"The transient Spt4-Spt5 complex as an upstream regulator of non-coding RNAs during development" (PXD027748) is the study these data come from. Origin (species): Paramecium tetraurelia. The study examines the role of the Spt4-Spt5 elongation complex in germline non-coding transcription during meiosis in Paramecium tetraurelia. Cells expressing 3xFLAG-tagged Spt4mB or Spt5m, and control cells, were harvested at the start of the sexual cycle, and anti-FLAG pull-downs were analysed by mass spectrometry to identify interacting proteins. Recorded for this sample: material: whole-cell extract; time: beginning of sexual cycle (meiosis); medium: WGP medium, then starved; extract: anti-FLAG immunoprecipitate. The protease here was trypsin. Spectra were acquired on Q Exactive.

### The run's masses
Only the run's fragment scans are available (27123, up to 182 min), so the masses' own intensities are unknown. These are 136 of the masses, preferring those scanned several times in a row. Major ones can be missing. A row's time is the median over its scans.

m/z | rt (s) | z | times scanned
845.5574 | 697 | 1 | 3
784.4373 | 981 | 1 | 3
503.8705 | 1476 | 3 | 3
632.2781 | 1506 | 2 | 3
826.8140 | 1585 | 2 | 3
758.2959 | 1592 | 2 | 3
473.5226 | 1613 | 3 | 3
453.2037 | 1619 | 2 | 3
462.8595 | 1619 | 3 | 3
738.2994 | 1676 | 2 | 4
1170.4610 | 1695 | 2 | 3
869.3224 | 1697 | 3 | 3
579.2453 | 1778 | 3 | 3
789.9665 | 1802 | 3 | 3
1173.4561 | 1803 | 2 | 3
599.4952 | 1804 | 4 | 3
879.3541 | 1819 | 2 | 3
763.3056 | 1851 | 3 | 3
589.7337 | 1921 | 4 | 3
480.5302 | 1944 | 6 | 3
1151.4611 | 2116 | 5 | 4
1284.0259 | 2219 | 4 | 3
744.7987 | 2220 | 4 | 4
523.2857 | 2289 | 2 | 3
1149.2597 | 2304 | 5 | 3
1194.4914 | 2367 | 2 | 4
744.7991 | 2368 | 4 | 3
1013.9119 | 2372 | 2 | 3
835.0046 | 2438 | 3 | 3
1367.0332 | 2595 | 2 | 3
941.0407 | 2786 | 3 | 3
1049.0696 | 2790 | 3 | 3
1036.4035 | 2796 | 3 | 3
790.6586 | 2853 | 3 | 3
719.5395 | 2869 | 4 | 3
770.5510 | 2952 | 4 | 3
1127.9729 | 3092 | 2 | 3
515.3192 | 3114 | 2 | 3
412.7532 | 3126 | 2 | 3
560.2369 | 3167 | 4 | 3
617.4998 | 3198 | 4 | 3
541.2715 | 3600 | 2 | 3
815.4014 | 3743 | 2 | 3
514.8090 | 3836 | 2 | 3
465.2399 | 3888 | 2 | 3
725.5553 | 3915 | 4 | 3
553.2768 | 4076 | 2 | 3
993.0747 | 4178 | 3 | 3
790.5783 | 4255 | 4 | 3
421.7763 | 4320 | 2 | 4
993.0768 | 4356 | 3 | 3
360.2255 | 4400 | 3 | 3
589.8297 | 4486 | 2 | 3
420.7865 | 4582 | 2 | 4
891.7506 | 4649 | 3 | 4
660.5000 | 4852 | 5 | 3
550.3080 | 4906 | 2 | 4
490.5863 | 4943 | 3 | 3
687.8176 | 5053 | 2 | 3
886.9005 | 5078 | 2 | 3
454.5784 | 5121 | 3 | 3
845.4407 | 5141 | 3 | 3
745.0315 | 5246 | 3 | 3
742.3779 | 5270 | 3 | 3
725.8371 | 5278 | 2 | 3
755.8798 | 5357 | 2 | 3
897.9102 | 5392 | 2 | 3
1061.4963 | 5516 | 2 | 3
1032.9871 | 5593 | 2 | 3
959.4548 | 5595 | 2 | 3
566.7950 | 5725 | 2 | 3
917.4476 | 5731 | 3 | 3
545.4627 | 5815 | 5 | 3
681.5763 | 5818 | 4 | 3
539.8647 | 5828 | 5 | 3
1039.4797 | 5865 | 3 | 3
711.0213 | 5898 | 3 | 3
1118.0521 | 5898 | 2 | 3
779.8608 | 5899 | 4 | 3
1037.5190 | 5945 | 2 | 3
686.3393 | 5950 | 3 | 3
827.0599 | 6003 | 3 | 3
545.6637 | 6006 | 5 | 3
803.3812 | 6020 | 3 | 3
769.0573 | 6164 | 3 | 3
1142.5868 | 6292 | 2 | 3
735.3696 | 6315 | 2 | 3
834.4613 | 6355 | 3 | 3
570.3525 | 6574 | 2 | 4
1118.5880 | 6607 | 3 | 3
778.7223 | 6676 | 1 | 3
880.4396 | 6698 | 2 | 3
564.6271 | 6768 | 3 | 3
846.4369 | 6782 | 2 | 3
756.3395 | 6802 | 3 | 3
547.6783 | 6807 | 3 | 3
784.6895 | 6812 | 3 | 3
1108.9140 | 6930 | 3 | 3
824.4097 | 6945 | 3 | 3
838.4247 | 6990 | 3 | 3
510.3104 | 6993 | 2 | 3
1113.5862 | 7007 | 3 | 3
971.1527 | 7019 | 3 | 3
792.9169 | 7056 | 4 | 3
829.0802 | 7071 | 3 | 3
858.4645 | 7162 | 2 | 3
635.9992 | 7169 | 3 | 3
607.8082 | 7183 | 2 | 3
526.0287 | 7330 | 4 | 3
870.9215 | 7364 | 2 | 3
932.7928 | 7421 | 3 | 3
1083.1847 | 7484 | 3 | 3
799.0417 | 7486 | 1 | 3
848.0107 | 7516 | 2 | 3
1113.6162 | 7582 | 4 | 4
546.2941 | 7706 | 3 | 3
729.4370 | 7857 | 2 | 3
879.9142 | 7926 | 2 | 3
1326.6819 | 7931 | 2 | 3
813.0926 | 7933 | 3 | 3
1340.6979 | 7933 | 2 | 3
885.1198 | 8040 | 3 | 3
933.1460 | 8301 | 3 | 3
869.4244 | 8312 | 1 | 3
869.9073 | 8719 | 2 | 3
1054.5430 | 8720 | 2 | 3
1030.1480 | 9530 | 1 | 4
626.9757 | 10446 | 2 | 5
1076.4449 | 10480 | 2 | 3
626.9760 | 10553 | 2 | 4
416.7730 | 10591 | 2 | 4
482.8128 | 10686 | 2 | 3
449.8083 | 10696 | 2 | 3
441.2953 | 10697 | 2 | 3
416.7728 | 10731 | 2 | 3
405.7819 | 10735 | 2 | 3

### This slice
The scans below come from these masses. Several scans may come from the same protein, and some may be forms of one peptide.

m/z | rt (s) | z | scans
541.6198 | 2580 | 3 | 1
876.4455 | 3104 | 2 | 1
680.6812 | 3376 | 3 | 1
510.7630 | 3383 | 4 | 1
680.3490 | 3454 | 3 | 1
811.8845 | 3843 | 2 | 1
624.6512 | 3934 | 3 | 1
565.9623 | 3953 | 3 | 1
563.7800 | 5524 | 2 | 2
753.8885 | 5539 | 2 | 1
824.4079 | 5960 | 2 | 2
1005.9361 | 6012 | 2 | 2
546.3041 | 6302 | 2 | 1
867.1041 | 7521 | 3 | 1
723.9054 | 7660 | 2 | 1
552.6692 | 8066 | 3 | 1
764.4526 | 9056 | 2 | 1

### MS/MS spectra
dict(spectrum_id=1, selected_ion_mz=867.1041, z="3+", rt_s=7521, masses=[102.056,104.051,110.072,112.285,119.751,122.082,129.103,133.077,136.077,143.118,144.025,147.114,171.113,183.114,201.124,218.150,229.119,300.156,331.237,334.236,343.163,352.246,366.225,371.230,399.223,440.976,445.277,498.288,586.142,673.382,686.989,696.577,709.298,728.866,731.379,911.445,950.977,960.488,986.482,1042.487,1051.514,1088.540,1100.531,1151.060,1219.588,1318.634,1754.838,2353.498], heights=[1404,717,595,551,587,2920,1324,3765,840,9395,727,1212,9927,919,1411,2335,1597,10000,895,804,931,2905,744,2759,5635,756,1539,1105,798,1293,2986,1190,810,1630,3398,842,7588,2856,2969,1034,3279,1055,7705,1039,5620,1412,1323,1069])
Ranked matches:
- GLEVVEAACGITHVMQGETVENLAK selected as M+1 | high
Ion assignments: 300.156 [b_3], 171.113 [b_2], 143.118 [a_2], 1100.531 [y_21²⁺], 950.977 [y_18²⁺], 399.223 [b_4], 1219.588 [y_11], 986.482 [y_19²⁺], 960.488 [y_9], 371.230 [a_4], 218.150 [y_2], 229.119 [int EV], 445.277 [y_4], 201.124 [y_2-NH3], 102.056 [imm. E], 129.103 [y_1-H2O], 673.382 [y_6], 147.114 [y_1], 498.288 [b_5], 1088.540 [y_10], 1042.487 [y_20-NH3²⁺], 343.163 [int VEN], 331.237 [y_3], 911.445 [b_10-H2O], 104.051 [imm. M], 110.072 [imm. H]

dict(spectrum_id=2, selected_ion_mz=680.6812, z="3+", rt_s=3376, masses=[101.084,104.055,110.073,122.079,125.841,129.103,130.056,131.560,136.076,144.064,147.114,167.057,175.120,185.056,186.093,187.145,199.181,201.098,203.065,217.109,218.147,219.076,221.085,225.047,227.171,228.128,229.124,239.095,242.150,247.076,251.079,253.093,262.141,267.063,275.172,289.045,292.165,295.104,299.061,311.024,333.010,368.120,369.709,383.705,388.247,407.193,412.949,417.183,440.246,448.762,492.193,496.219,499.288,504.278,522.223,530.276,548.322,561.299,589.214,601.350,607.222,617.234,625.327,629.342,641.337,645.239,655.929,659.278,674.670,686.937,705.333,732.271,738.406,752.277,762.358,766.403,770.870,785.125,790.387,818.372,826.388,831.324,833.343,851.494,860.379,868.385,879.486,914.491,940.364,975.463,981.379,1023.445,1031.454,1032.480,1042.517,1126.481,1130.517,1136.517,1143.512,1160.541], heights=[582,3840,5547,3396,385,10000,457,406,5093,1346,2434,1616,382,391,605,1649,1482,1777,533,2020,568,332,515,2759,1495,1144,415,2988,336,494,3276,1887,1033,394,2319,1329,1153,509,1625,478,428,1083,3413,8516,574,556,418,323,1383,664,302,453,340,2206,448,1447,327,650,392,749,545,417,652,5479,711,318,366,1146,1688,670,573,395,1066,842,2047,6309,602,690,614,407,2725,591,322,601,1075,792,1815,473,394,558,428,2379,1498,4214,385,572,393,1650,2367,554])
Ranked matches:
- MREIVHIQGGQCGNQIGAK selected as M+1 | high
Ion assignments: 129.103 [y_1-H2O], 383.705 [b_6²⁺], 766.403 [b_6], 110.073 [imm. H], 629.342 [b_5], 1032.480 [y_11], 104.055 [imm. M], 826.388 [b_15²⁺], 147.114 [y_1], 1143.512 [y_12-NH3], 275.172 [y_3], 504.278 [b_8²⁺], 762.358 [b_14²⁺], 879.486 [b_7], 674.670 [p-NH3³⁺], 530.276 [b_4], 440.246 [b_7²⁺], 738.406 [a_6], 601.350 [a_5], 625.327 [b_11²⁺], 561.299 [b_10²⁺], 790.387 [y_8], 851.494 [a_7], 705.333 [b_13²⁺], 218.147 [y_2], 975.463 [y_10], 1160.541 [y_12], 499.288 [y_5-NH3], 242.150 [int IQ], 417.183 [b_3]

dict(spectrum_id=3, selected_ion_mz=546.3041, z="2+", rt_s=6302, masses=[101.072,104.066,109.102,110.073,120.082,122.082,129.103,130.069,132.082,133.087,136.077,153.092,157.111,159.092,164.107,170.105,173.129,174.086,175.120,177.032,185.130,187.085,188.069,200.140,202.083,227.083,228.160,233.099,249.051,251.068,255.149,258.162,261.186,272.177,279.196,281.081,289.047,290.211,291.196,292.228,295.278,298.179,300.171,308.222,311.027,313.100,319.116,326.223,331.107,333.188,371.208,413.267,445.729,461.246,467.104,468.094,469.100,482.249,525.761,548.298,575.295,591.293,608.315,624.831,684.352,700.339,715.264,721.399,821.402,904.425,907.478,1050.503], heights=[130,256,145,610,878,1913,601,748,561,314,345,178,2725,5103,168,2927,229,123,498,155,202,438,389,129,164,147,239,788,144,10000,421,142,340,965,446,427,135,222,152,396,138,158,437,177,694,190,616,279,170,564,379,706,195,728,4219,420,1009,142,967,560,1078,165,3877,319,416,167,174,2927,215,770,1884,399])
Ranked matches:
- ALWLFQGTR | high
Ion assignments: 159.092 [imm. W], 608.315 [y_5], 721.399 [y_6], 907.478 [y_7], 575.295 [int WLFQ], 120.082 [imm. F], 461.246 [y_4], 333.188 [y_3], 175.120 [y_1], 371.208 [b_3], 185.130 [b_2], 445.729 [y_7-NH3²⁺], 591.293 [y_5-NH3], 101.072 [imm. Q]

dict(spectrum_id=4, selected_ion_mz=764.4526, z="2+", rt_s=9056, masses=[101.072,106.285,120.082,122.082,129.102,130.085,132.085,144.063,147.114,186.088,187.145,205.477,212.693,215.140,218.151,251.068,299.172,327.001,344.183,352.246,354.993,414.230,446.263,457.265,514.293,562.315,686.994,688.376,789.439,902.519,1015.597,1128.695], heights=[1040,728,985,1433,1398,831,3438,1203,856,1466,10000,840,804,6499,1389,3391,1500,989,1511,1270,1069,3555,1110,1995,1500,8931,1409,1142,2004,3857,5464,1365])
Ranked matches:
- TLANLIITEIIDAK | high
Ion assignments: 187.145 [a_2], 215.140 [b_2], 1015.597 [y_9], 902.519 [y_8], 789.439 [y_7], 457.265 [int IITE], 344.183 [int ITE], 299.172 [int LAN], 186.088 [int AN], 129.102 [y_1-H2O], 218.151 [y_2], 1128.695 [y_10], 446.263 [y_4], 147.114 [y_1], 130.085 [y_1-NH3]

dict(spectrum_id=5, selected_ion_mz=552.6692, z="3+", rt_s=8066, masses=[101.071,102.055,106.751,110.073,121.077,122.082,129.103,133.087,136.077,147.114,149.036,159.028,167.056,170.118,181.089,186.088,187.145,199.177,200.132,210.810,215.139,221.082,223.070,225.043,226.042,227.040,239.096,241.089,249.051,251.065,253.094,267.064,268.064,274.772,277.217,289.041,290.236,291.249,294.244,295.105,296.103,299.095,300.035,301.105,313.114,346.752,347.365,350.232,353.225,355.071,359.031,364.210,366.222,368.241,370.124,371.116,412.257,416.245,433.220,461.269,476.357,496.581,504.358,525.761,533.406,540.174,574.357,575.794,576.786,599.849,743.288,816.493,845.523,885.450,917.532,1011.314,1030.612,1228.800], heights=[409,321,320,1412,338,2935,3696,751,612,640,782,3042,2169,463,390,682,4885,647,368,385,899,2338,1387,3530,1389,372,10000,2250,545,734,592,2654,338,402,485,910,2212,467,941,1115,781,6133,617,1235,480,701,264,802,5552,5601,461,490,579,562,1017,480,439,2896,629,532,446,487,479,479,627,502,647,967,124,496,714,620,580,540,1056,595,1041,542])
Relative to scan 4, this peptide measures about 128.10 Da heavier. Recurring here: that scan's b_2 and y_1. Shifted by that mass: that scan's y_4 to 574.357 (y_5 here), y_7 to 917.532 (y_8 here), y_8 to 1030.612 (y_9 here).
Ranked matches:
- TLANLIITEIIDAKK | medium
Ion assignments: 187.145 [a_2], 129.103 [y_1-H2O], 917.532 [y_8], 1030.612 [y_9], 215.139 [b_2], 574.357 [y_5], 147.114 [y_1], 816.493 [y_7], 461.269 [y_4], 102.055 [imm. E]

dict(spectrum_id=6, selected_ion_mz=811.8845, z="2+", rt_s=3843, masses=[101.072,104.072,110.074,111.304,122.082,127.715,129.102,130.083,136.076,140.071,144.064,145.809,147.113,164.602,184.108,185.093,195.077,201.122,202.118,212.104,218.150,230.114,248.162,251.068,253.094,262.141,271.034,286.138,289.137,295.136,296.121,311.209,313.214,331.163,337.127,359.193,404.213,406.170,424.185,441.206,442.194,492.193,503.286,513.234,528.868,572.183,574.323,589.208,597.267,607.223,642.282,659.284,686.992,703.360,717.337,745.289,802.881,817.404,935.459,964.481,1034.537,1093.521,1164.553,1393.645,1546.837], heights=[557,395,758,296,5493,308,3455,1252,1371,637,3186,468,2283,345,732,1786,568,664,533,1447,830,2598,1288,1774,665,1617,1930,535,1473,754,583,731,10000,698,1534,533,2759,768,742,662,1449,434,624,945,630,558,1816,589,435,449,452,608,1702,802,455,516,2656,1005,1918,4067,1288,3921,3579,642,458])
Ranked matches:
- QTTQAEFNEAVDAAK | high
Ion assignments: 964.481 [y_9], 1093.521 [y_10], 1164.553 [y_11], 129.102 [y_1-H2O], 404.213 [y_4], 802.881 [p-H2O²⁺], 230.114 [b_2], 147.113 [y_1], 574.323 [y_6], 442.194 [b_4-NH3], 212.104 [b_2-H2O], 817.404 [y_8], 513.234 [b_5-NH3], 218.150 [y_2], 703.360 [y_7], 331.163 [b_3], 201.122 [y_2-NH3], 441.206 [b_4-H2O], 1393.645 [y_13], 503.286 [y_5], 101.072 [a_1], 286.138 [int AVD], 202.118 [a_2], 642.282 [b_6-NH3]

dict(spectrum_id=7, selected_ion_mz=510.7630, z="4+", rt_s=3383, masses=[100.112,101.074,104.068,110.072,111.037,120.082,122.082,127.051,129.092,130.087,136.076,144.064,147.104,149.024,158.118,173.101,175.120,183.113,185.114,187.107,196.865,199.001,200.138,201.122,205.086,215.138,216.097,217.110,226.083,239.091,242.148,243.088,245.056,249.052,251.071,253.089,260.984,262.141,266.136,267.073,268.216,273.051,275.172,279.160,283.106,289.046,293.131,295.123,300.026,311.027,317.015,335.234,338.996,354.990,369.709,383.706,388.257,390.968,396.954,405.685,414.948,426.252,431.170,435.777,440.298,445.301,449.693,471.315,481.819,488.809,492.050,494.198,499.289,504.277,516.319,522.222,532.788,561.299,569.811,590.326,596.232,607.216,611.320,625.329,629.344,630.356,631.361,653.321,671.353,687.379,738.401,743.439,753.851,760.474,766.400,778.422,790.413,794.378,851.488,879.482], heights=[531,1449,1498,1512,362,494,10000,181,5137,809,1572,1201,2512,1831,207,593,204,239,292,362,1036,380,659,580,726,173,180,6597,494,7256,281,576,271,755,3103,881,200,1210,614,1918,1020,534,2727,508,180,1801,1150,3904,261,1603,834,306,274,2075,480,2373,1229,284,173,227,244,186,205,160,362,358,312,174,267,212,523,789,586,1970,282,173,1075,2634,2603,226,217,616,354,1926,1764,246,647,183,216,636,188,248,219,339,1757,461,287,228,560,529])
Ranked matches:
- MREIVHIQGGQCGNQIGAK selected as M+1 | high
Ion assignments: 275.172 [y_3], 561.299 [b_10²⁺], 383.706 [b_6²⁺], 504.277 [b_8²⁺], 625.329 [b_11²⁺], 629.344 [b_5], 766.400 [b_6], 110.072 [imm. H], 388.257 [y_4], 532.788 [b_9²⁺], 130.087 [y_1-NH3], 200.138 [y_2-H2O], 631.361 [y_6 isotope], 687.379 [y_7], 499.289 [y_5-NH3], 201.122 [y_2-NH3], 851.488 [a_7], 879.482 [b_7], 516.319 [y_5], 242.148 [int IGA], 630.356 [y_6], 753.851 [b_14-NH3²⁺]

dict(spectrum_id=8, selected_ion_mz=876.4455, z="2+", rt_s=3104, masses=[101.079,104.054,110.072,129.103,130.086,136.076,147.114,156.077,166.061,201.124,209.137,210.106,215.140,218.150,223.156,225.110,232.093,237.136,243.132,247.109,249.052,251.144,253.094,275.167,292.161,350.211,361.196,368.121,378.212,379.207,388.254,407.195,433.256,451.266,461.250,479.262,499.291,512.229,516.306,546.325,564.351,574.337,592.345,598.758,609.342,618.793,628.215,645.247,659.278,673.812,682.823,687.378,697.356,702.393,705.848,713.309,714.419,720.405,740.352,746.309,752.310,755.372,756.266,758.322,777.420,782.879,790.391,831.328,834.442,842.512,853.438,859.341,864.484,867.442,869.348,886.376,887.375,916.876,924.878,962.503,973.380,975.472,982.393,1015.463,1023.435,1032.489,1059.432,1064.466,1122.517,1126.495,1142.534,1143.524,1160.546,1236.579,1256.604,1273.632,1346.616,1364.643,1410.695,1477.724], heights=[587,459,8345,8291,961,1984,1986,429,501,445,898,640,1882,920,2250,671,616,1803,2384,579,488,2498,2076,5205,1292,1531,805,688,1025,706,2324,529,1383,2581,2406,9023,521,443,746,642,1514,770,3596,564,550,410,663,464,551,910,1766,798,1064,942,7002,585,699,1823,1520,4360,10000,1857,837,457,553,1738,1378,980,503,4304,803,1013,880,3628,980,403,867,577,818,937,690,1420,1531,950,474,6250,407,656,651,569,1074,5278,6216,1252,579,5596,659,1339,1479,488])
Ranked matches:
- EIVHIQGGQCGNQIGAK | high
Ion assignments: 479.262 [b_4], 110.072 [imm. H], 129.103 [y_1-H2O], 705.848 [y_14²⁺], 1032.489 [y_11], 1160.546 [y_12], 1273.632 [y_13], 1143.524 [y_12-NH3], 275.167 [y_3], 867.442 [p-H2O²⁺], 592.345 [b_5], 451.266 [a_4], 461.250 [b_4-H2O], 243.132 [b_2], 388.254 [y_4], 147.114 [y_1], 215.140 [a_2], 755.372 [y_15²⁺], 720.405 [b_6], 237.136 [int VH], 682.823 [b_13²⁺], 564.351 [a_5], 1410.695 [y_14], 975.472 [y_10], 790.391 [y_8], 1364.643 [b_13], 1236.579 [b_12], 130.086 [y_1-NH3], 1015.463 [y_11-NH3], 702.393 [b_6-H2O], 962.503 [b_9], 218.150 [y_2], 673.812 [b_13-H2O²⁺], 687.378 [y_7], 574.337 [b_5-H2O], 379.207 [int HIQ], 1346.616 [b_13-H2O], 1256.604 [y_13-NH3], 777.420 [b_7], 499.291 [y_5-NH3], 834.442 [b_8], 1477.724 [b_14], 201.124 [y_2-NH3], 618.793 [b_12²⁺]

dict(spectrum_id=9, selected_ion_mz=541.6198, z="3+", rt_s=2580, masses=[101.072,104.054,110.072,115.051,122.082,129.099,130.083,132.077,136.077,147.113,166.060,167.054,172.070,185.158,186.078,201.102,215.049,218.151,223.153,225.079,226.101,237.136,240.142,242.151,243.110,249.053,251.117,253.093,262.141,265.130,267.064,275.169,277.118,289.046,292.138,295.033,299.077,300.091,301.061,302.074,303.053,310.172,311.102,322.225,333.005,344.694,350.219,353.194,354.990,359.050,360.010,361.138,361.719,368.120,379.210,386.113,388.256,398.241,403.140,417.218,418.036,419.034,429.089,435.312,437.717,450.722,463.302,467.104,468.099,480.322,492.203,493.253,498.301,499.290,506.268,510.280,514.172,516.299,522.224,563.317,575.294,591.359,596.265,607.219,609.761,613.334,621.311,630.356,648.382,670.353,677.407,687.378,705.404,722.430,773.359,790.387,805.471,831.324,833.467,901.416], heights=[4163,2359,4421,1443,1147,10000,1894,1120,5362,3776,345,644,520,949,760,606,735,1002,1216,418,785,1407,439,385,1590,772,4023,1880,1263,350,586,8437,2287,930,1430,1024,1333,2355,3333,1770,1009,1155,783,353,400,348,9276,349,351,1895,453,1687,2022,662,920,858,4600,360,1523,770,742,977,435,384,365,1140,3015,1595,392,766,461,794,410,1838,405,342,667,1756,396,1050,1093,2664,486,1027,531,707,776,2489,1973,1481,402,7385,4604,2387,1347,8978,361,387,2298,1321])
Relative to scan 8, the neutral mass is about 129.04 Da lighter. The peaks in common include scan 8's y_1, y_2, y_3, y_4, y_7 and y_8. Shifted by that mass: scan 8's b_4 to 350.219 (b_3 here), b_5 to 463.302 (b_4 here), b_6 to 591.359 (b_5 here), b_7 to 648.382 (b_6 here), b_8 to 705.404 (b_7 here).
Ranked matches:
- IVHIQGGQCGNQIGAK | high
Ion assignments: 350.219 [b_3], 790.387 [y_8], 275.169 [y_3], 687.378 [y_7], 705.404 [b_7], 388.256 [y_4], 110.072 [imm. H], 101.072 [imm. Q], 147.113 [y_1], 463.302 [b_4], 591.359 [b_5], 630.356 [y_6], 833.467 [b_8], 648.382 [b_6], 499.290 [y_5-NH3], 243.110 [int NQ], 403.140 [int QCGN], 670.353 [y_7-NH3], 115.051 [int GG], 237.136 [int VH], 773.359 [y_8-NH3], 901.416 [y_9-NH3], 223.153 [b_4-H2O²⁺], 218.151 [y_2], 379.210 [int HIQ], 613.334 [y_6-NH3], 677.407 [a_7], 242.151 [int IQ], 805.471 [a_8], 322.225 [a_3], 344.694 [b_7-NH3²⁺]

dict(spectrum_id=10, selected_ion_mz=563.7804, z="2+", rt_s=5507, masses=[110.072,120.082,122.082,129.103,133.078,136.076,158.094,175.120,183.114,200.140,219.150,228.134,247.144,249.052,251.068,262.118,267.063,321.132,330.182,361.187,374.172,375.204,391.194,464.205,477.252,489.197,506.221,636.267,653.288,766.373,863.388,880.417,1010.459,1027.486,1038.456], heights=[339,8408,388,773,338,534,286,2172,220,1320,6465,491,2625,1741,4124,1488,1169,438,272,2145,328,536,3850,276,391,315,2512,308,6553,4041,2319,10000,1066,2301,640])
Ranked matches:
- VFNLFDSER | high
Ion assignments: 880.417 [y_7], 120.082 [imm. F], 653.288 [y_5], 219.150 [a_2], 766.373 [y_6], 391.194 [y_3], 247.144 [b_2], 506.221 [y_4], 863.388 [y_7-NH3], 1027.486 [y_8], 175.120 [y_1], 361.187 [b_3], 262.118 [int FN], 200.140 [int NL-CO], 1010.459 [y_8-NH3], 375.204 [int FNL], 228.134 [int NL], 489.197 [y_4-NH3], 636.267 [y_5-NH3], 158.094 [y_1-NH3]

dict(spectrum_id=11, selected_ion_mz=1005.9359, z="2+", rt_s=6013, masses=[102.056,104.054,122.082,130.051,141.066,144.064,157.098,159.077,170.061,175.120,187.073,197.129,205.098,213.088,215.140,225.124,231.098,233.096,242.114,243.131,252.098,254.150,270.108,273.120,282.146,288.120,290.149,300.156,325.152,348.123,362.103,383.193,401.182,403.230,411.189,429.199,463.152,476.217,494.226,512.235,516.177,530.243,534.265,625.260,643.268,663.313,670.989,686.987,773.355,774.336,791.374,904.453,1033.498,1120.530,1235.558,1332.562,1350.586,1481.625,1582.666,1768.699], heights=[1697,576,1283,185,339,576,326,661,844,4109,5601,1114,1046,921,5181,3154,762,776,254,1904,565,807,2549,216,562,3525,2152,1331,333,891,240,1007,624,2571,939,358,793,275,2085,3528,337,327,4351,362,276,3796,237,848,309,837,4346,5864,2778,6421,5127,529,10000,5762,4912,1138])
Ranked matches:
- ELGETMDDSELQEMIDR | high
Ion assignments: 1350.586 [y_11], 1120.530 [y_9], 904.453 [y_7], 1481.625 [y_12], 187.073 [int GE], 215.140 [a_2], 1235.558 [y_10], 1582.666 [y_13], 534.265 [y_4], 791.374 [y_6], 175.120 [y_1], 663.313 [y_5], 512.235 [b_5-H2O], 288.120 [int GET], 225.124 [b_2-H2O], 1033.498 [y_8], 403.230 [y_3], 270.108 [int GET-H2O], 290.149 [y_2], 243.131 [b_2], 102.056 [a_1], 300.156 [b_3], 411.189 [b_4-H2O], 213.088 [int ET-H2O], 348.123 [int TMD], 774.336 [y_6-NH3], 463.152 [int TMDD], 233.096 [int TM], 231.098 [int ET], 159.077 [int GE-CO], 104.054 [imm. M], 282.146 [b_3-H2O], 1332.562 [y_11-H2O], 429.199 [b_4], 530.243 [b_5], 773.355 [y_6-H2O], 643.268 [b_6-H2O], 362.103 [int MDD], 273.120 [y_2-NH3]

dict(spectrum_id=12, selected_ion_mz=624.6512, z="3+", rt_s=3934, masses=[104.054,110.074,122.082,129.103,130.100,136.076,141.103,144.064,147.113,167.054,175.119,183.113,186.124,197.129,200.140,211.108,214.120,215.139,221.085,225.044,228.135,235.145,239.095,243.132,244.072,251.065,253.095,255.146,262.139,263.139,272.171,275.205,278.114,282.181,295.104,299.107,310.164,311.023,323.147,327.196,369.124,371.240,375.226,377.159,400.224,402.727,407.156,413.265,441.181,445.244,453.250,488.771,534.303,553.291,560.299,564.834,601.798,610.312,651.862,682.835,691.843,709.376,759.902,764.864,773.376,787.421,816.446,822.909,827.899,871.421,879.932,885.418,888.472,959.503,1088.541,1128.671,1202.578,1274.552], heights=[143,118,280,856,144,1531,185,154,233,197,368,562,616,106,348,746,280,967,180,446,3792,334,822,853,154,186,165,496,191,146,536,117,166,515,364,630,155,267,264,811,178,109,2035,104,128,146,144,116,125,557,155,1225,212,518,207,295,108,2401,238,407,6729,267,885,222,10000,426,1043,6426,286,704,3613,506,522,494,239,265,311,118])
Ranked matches:
- INVYYNEATGGRYVPR | high
Ion assignments: 773.376 [y_13²⁺], 691.843 [y_12²⁺], 822.909 [y_14²⁺], 228.135 [b_2], 879.932 [y_15²⁺], 610.312 [y_11²⁺], 136.076 [imm. Y], 488.771 [y_9²⁺], 211.108 [b_2-NH3], 871.421 [y_15-NH3²⁺], 186.124 [y_3²⁺], 272.171 [y_2], 888.472 [y_8-NH3], 553.291 [y_10²⁺], 255.146 [y_2-NH3], 959.503 [y_9-NH3], 787.421 [y_7-NH3], 682.835 [y_12-H2O²⁺], 175.119 [y_1], 200.140 [a_2], 235.145 [int VY-CO], 214.120 [int NV], 1088.541 [y_10-NH3], 764.864 [y_13-NH3²⁺], 534.303 [y_4], 278.114 [int YN], 453.250 [y_8²⁺], 263.139 [int VY], 402.727 [y_7²⁺], 407.156 [int YNE], 371.240 [y_3], 601.798 [y_11-NH3²⁺], 197.129 [int VP]

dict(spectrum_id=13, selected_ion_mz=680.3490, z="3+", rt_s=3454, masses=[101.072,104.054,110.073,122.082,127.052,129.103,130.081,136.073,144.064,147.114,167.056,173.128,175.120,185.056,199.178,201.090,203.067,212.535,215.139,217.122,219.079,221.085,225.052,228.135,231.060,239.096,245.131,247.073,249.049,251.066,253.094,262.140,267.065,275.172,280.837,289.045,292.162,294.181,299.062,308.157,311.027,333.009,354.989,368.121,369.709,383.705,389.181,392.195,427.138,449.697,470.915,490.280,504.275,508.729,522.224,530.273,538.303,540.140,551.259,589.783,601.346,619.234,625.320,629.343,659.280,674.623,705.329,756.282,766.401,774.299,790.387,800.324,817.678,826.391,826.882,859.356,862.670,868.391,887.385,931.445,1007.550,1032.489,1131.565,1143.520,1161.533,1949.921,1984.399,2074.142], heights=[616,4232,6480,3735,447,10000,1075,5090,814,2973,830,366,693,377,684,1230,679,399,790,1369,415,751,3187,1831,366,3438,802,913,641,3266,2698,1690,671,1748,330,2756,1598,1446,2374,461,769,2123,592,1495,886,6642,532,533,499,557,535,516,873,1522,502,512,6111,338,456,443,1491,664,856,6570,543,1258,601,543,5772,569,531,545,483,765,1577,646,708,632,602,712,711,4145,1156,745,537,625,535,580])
Against scan 8, the neutral mass is about 287.15 Da heavier. Shared peaks include that scan's y_1, y_3, y_8 and y_11. Shifted by that mass, divided by the ion's charge: that scan's b_2 to 530.273 (b_4 here), b_4 to 766.401 (b_6 here), b_6 to 1007.550 (b_8 here), b_13²⁺ to 826.391 (b_15²⁺ here).
Ranked matches:
- MREIVHIQGGQCGNQIGAK | high
Ion assignments: 129.103 [y_1-H2O], 383.705 [b_6²⁺], 629.343 [b_5], 110.073 [imm. H], 766.401 [b_6], 104.054 [imm. M], 1032.489 [y_11], 147.114 [y_1], 275.172 [y_3], 601.346 [a_5], 504.275 [b_8²⁺], 625.320 [b_11²⁺], 826.391 [b_15²⁺], 1143.520 [y_12-NH3], 1007.550 [b_8], 101.072 [imm. Q], 790.387 [y_8], 530.273 [b_4]

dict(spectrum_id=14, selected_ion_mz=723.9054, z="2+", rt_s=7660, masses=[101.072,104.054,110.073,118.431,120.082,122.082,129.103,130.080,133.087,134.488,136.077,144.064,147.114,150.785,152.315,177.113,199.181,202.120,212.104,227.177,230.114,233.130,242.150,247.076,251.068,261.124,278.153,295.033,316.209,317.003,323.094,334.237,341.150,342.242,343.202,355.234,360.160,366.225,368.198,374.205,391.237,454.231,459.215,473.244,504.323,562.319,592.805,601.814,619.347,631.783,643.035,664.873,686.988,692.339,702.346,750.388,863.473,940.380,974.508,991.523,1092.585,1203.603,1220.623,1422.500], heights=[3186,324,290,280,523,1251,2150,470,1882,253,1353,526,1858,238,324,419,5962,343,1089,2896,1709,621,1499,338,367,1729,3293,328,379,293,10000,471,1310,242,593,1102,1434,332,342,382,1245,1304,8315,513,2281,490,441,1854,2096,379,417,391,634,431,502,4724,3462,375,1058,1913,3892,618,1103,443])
Ranked matches:
- LLQTQIMDLIMK | high
Ion assignments: 199.181 [a_2], 750.388 [y_6], 1092.585 [y_9], 863.473 [y_7], 278.153 [y_2], 101.072 [imm. Q], 227.177 [b_2], 504.323 [y_4], 129.103 [y_1-H2O], 619.347 [y_5], 991.523 [y_8], 147.114 [y_1], 601.814 [y_10-H2O²⁺], 261.124 [y_2-NH3], 230.114 [int QT], 242.150 [int LQ], 360.160 [int IMD], 391.237 [y_3], 1220.623 [y_10], 355.234 [b_3], 212.104 [int QT-H2O], 974.508 [y_8-NH3], 1203.603 [y_10-NH3], 473.244 [int IMDL], 374.205 [y_3-NH3], 202.120 [int QT-CO], 247.076 [int MD], 104.054 [imm. M]

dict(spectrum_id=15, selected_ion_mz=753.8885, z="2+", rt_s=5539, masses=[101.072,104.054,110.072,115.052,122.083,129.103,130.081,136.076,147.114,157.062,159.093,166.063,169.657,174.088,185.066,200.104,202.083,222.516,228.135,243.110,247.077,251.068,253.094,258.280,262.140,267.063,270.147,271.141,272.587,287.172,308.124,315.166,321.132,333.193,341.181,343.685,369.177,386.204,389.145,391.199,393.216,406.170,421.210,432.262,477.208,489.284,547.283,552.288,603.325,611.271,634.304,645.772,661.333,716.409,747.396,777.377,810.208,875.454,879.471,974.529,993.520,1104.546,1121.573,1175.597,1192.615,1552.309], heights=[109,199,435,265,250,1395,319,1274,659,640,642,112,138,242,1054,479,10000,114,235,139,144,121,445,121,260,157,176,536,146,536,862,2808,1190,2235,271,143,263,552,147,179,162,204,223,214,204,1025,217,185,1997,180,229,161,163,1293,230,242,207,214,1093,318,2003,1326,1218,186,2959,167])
Ranked matches:
- SNIAQNYINGVWK | high
Ion assignments: 202.083 [b_2], 1192.615 [y_10], 315.166 [b_3], 333.193 [y_2], 993.520 [y_8], 603.325 [y_5], 129.103 [y_1-H2O], 1104.546 [y_9-NH3], 716.409 [y_6], 136.076 [imm. Y], 1121.573 [y_9], 879.471 [y_7], 489.284 [y_4], 147.114 [y_1], 159.093 [imm. W], 386.204 [b_4], 287.172 [a_3], 271.141 [int NGV], 200.104 [int AQ], 369.177 [b_4-NH3], 174.088 [a_2], 228.135 [int NI], 432.262 [y_3], 406.170 [int QNY], 477.208 [int AQNY], 1175.597 [y_10-NH3], 611.271 [b_6-NH3], 391.199 [int NYI], 243.110 [int QN], 101.072 [imm. Q]

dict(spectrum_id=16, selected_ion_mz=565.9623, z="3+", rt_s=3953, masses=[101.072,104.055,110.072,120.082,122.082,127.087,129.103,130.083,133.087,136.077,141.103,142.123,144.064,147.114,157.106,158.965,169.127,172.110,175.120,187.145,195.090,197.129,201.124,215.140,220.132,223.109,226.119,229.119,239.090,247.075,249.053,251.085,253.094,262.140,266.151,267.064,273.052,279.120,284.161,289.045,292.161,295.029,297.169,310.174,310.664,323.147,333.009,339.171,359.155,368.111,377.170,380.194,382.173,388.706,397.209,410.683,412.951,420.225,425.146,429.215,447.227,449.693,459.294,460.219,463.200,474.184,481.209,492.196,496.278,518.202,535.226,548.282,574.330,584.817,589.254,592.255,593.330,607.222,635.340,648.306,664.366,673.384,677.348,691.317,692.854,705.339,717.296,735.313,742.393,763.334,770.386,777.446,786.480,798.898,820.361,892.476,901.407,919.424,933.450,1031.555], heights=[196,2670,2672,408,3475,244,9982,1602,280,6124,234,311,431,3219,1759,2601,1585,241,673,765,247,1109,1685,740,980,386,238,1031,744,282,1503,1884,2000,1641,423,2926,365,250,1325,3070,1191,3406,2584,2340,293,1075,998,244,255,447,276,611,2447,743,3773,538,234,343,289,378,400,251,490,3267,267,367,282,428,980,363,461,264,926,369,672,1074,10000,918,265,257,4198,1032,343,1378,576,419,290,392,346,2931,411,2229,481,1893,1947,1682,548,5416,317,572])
Ranked matches:
- VGPGHENIDIAPVSYK | high
Ion assignments: 593.330 [y_5], 129.103 [a_2], 136.077 [imm. Y], 919.424 [b_9], 664.366 [y_6], 397.209 [y_3], 460.219 [b_9²⁺], 147.114 [y_1], 110.072 [imm. H], 297.169 [y_5²⁺], 310.174 [y_2], 777.446 [y_7], 798.898 [y_15²⁺], 201.124 [int ID-CO], 892.476 [y_8], 691.317 [b_7], 284.161 [int PVS], 197.129 [int PV], 229.119 [int ID], 496.278 [y_4], 901.407 [b_9-H2O], 535.226 [int PGHEN], 266.151 [int PVS-H2O], 770.386 [y_14²⁺], 447.227 [int PVSY], 648.306 [int PGHENI], 195.090 [int GH]

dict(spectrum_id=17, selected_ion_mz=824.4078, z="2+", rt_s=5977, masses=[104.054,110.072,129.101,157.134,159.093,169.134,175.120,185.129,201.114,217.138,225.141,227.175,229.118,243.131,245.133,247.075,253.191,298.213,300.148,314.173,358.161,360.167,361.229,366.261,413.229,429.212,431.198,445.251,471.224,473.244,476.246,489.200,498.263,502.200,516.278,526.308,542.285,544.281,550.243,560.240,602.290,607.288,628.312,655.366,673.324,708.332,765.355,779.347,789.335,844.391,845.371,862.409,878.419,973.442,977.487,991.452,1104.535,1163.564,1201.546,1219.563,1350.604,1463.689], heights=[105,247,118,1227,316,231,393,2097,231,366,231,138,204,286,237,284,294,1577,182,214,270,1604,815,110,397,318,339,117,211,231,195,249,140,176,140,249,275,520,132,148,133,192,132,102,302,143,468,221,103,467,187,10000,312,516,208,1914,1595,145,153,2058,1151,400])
Ranked matches:
- AILMDLEPGTMDSVR | high
Ion assignments: 862.409 [y_8], 185.129 [b_2], 1219.563 [y_11], 991.452 [y_9], 1104.535 [y_10], 298.213 [b_3], 157.134 [a_2], 1350.604 [y_12], 544.281 [b_5], 973.442 [y_9-H2O], 765.355 [y_7], 844.391 [y_8-H2O], 1463.689 [y_13], 175.120 [y_1], 217.138 [int LM-CO], 247.075 [int MD], 358.161 [int DLE], 489.200 [int MDLE], 245.133 [int LM], 473.244 [int ILMD], 229.118 [int DL], 476.246 [y_4], 607.288 [y_5], 502.200 [int PGTMD], 1201.546 [y_11-H2O], 708.332 [y_6], 227.175 [int IL], 104.054 [imm. M]

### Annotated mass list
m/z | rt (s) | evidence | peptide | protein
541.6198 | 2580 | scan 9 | IVHIQGGQCGNQIGAK | bPT2
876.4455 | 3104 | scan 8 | EIVHIQGGQCGNQIGAK | bPT2
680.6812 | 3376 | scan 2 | MREIVHIQGGQCGNQIGAK selected as M+1 | bPT2
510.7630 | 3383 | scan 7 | MREIVHIQGGQCGNQIGAK selected as M+1 | bPT2
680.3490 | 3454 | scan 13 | MREIVHIQGGQCGNQIGAK | bPT2
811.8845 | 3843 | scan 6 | QTTQAEFNEAVDAAK | methylmalonate-semialdehyde dehydrogenase (CoA acylating) (A0CZZ4)
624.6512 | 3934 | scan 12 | INVYYNEATGGRYVPR | bPT2
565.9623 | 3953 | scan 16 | VGPGHENIDIAPVSYK | methylmalonate-semialdehyde dehydrogenase (CoA acylating) (A0CZZ4)
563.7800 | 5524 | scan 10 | VFNLFDSER | Icl1b (or a close relative)
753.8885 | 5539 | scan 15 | SNIAQNYINGVWK | methylmalonate-semialdehyde dehydrogenase (CoA acylating) (A0CZZ4)
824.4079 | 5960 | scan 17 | AILMDLEPGTMDSVR | bPT2
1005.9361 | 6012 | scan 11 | ELGETMDDSELQEMIDR | Icl1b (or a close relative)
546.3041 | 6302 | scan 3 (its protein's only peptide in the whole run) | ALWLFQGTR | DNA/RNA-binding protein Alba-like domain-containing protein (A0CAN3) (rests on one peptide)
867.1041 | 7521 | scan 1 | GLEVVEAACGITHVMQGETVENLAK selected as M+1 | methylmalonate-semialdehyde dehydrogenase (CoA acylating) (A0CZZ4)
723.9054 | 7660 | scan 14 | LLQTQIMDLIMK | Arp2/3 complex 34 kDa subunit (A0CBJ9)
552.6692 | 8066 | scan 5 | TLANLIITEIIDAKK (uncertain) | Arp2/3 complex 34 kDa subunit (A0CBJ9), if the peptide is right
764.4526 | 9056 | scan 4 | TLANLIITEIIDAK | Arp2/3 complex 34 kDa subunit (A0CBJ9)

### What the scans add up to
- Scans 1, 6, 15 and 16: 4 peptides of methylmalonate-semialdehyde dehydrogenase (CoA acylating) (GSPATT00011935001, A0CZZ4). These scans cover residues 14-26, 50-64, 118-142 and 322-337 of its 509 residues.
- Scans 2, 7, 8, 9, 12, 13 and 17: 5 peptides of Tubulin beta chain (bPT2, P33188). These scans cover residues 1-19 and 47-77 of its 442 residues.
- Scans 4 and 14: 2 peptides of Arp2/3 complex 34 kDa subunit (GSPATT00036949001, A0CBJ9). These scans cover residues 10-21 and 197-210 of its 326 residues. Scan 5 may belong here too.
- Scans 10 and 11: 2 peptides of Caltractin ICL1b (Icl1b, Q27179). These scans cover residues 119-127 and 142-158 of its 182 residues. Each could also come from a close relative.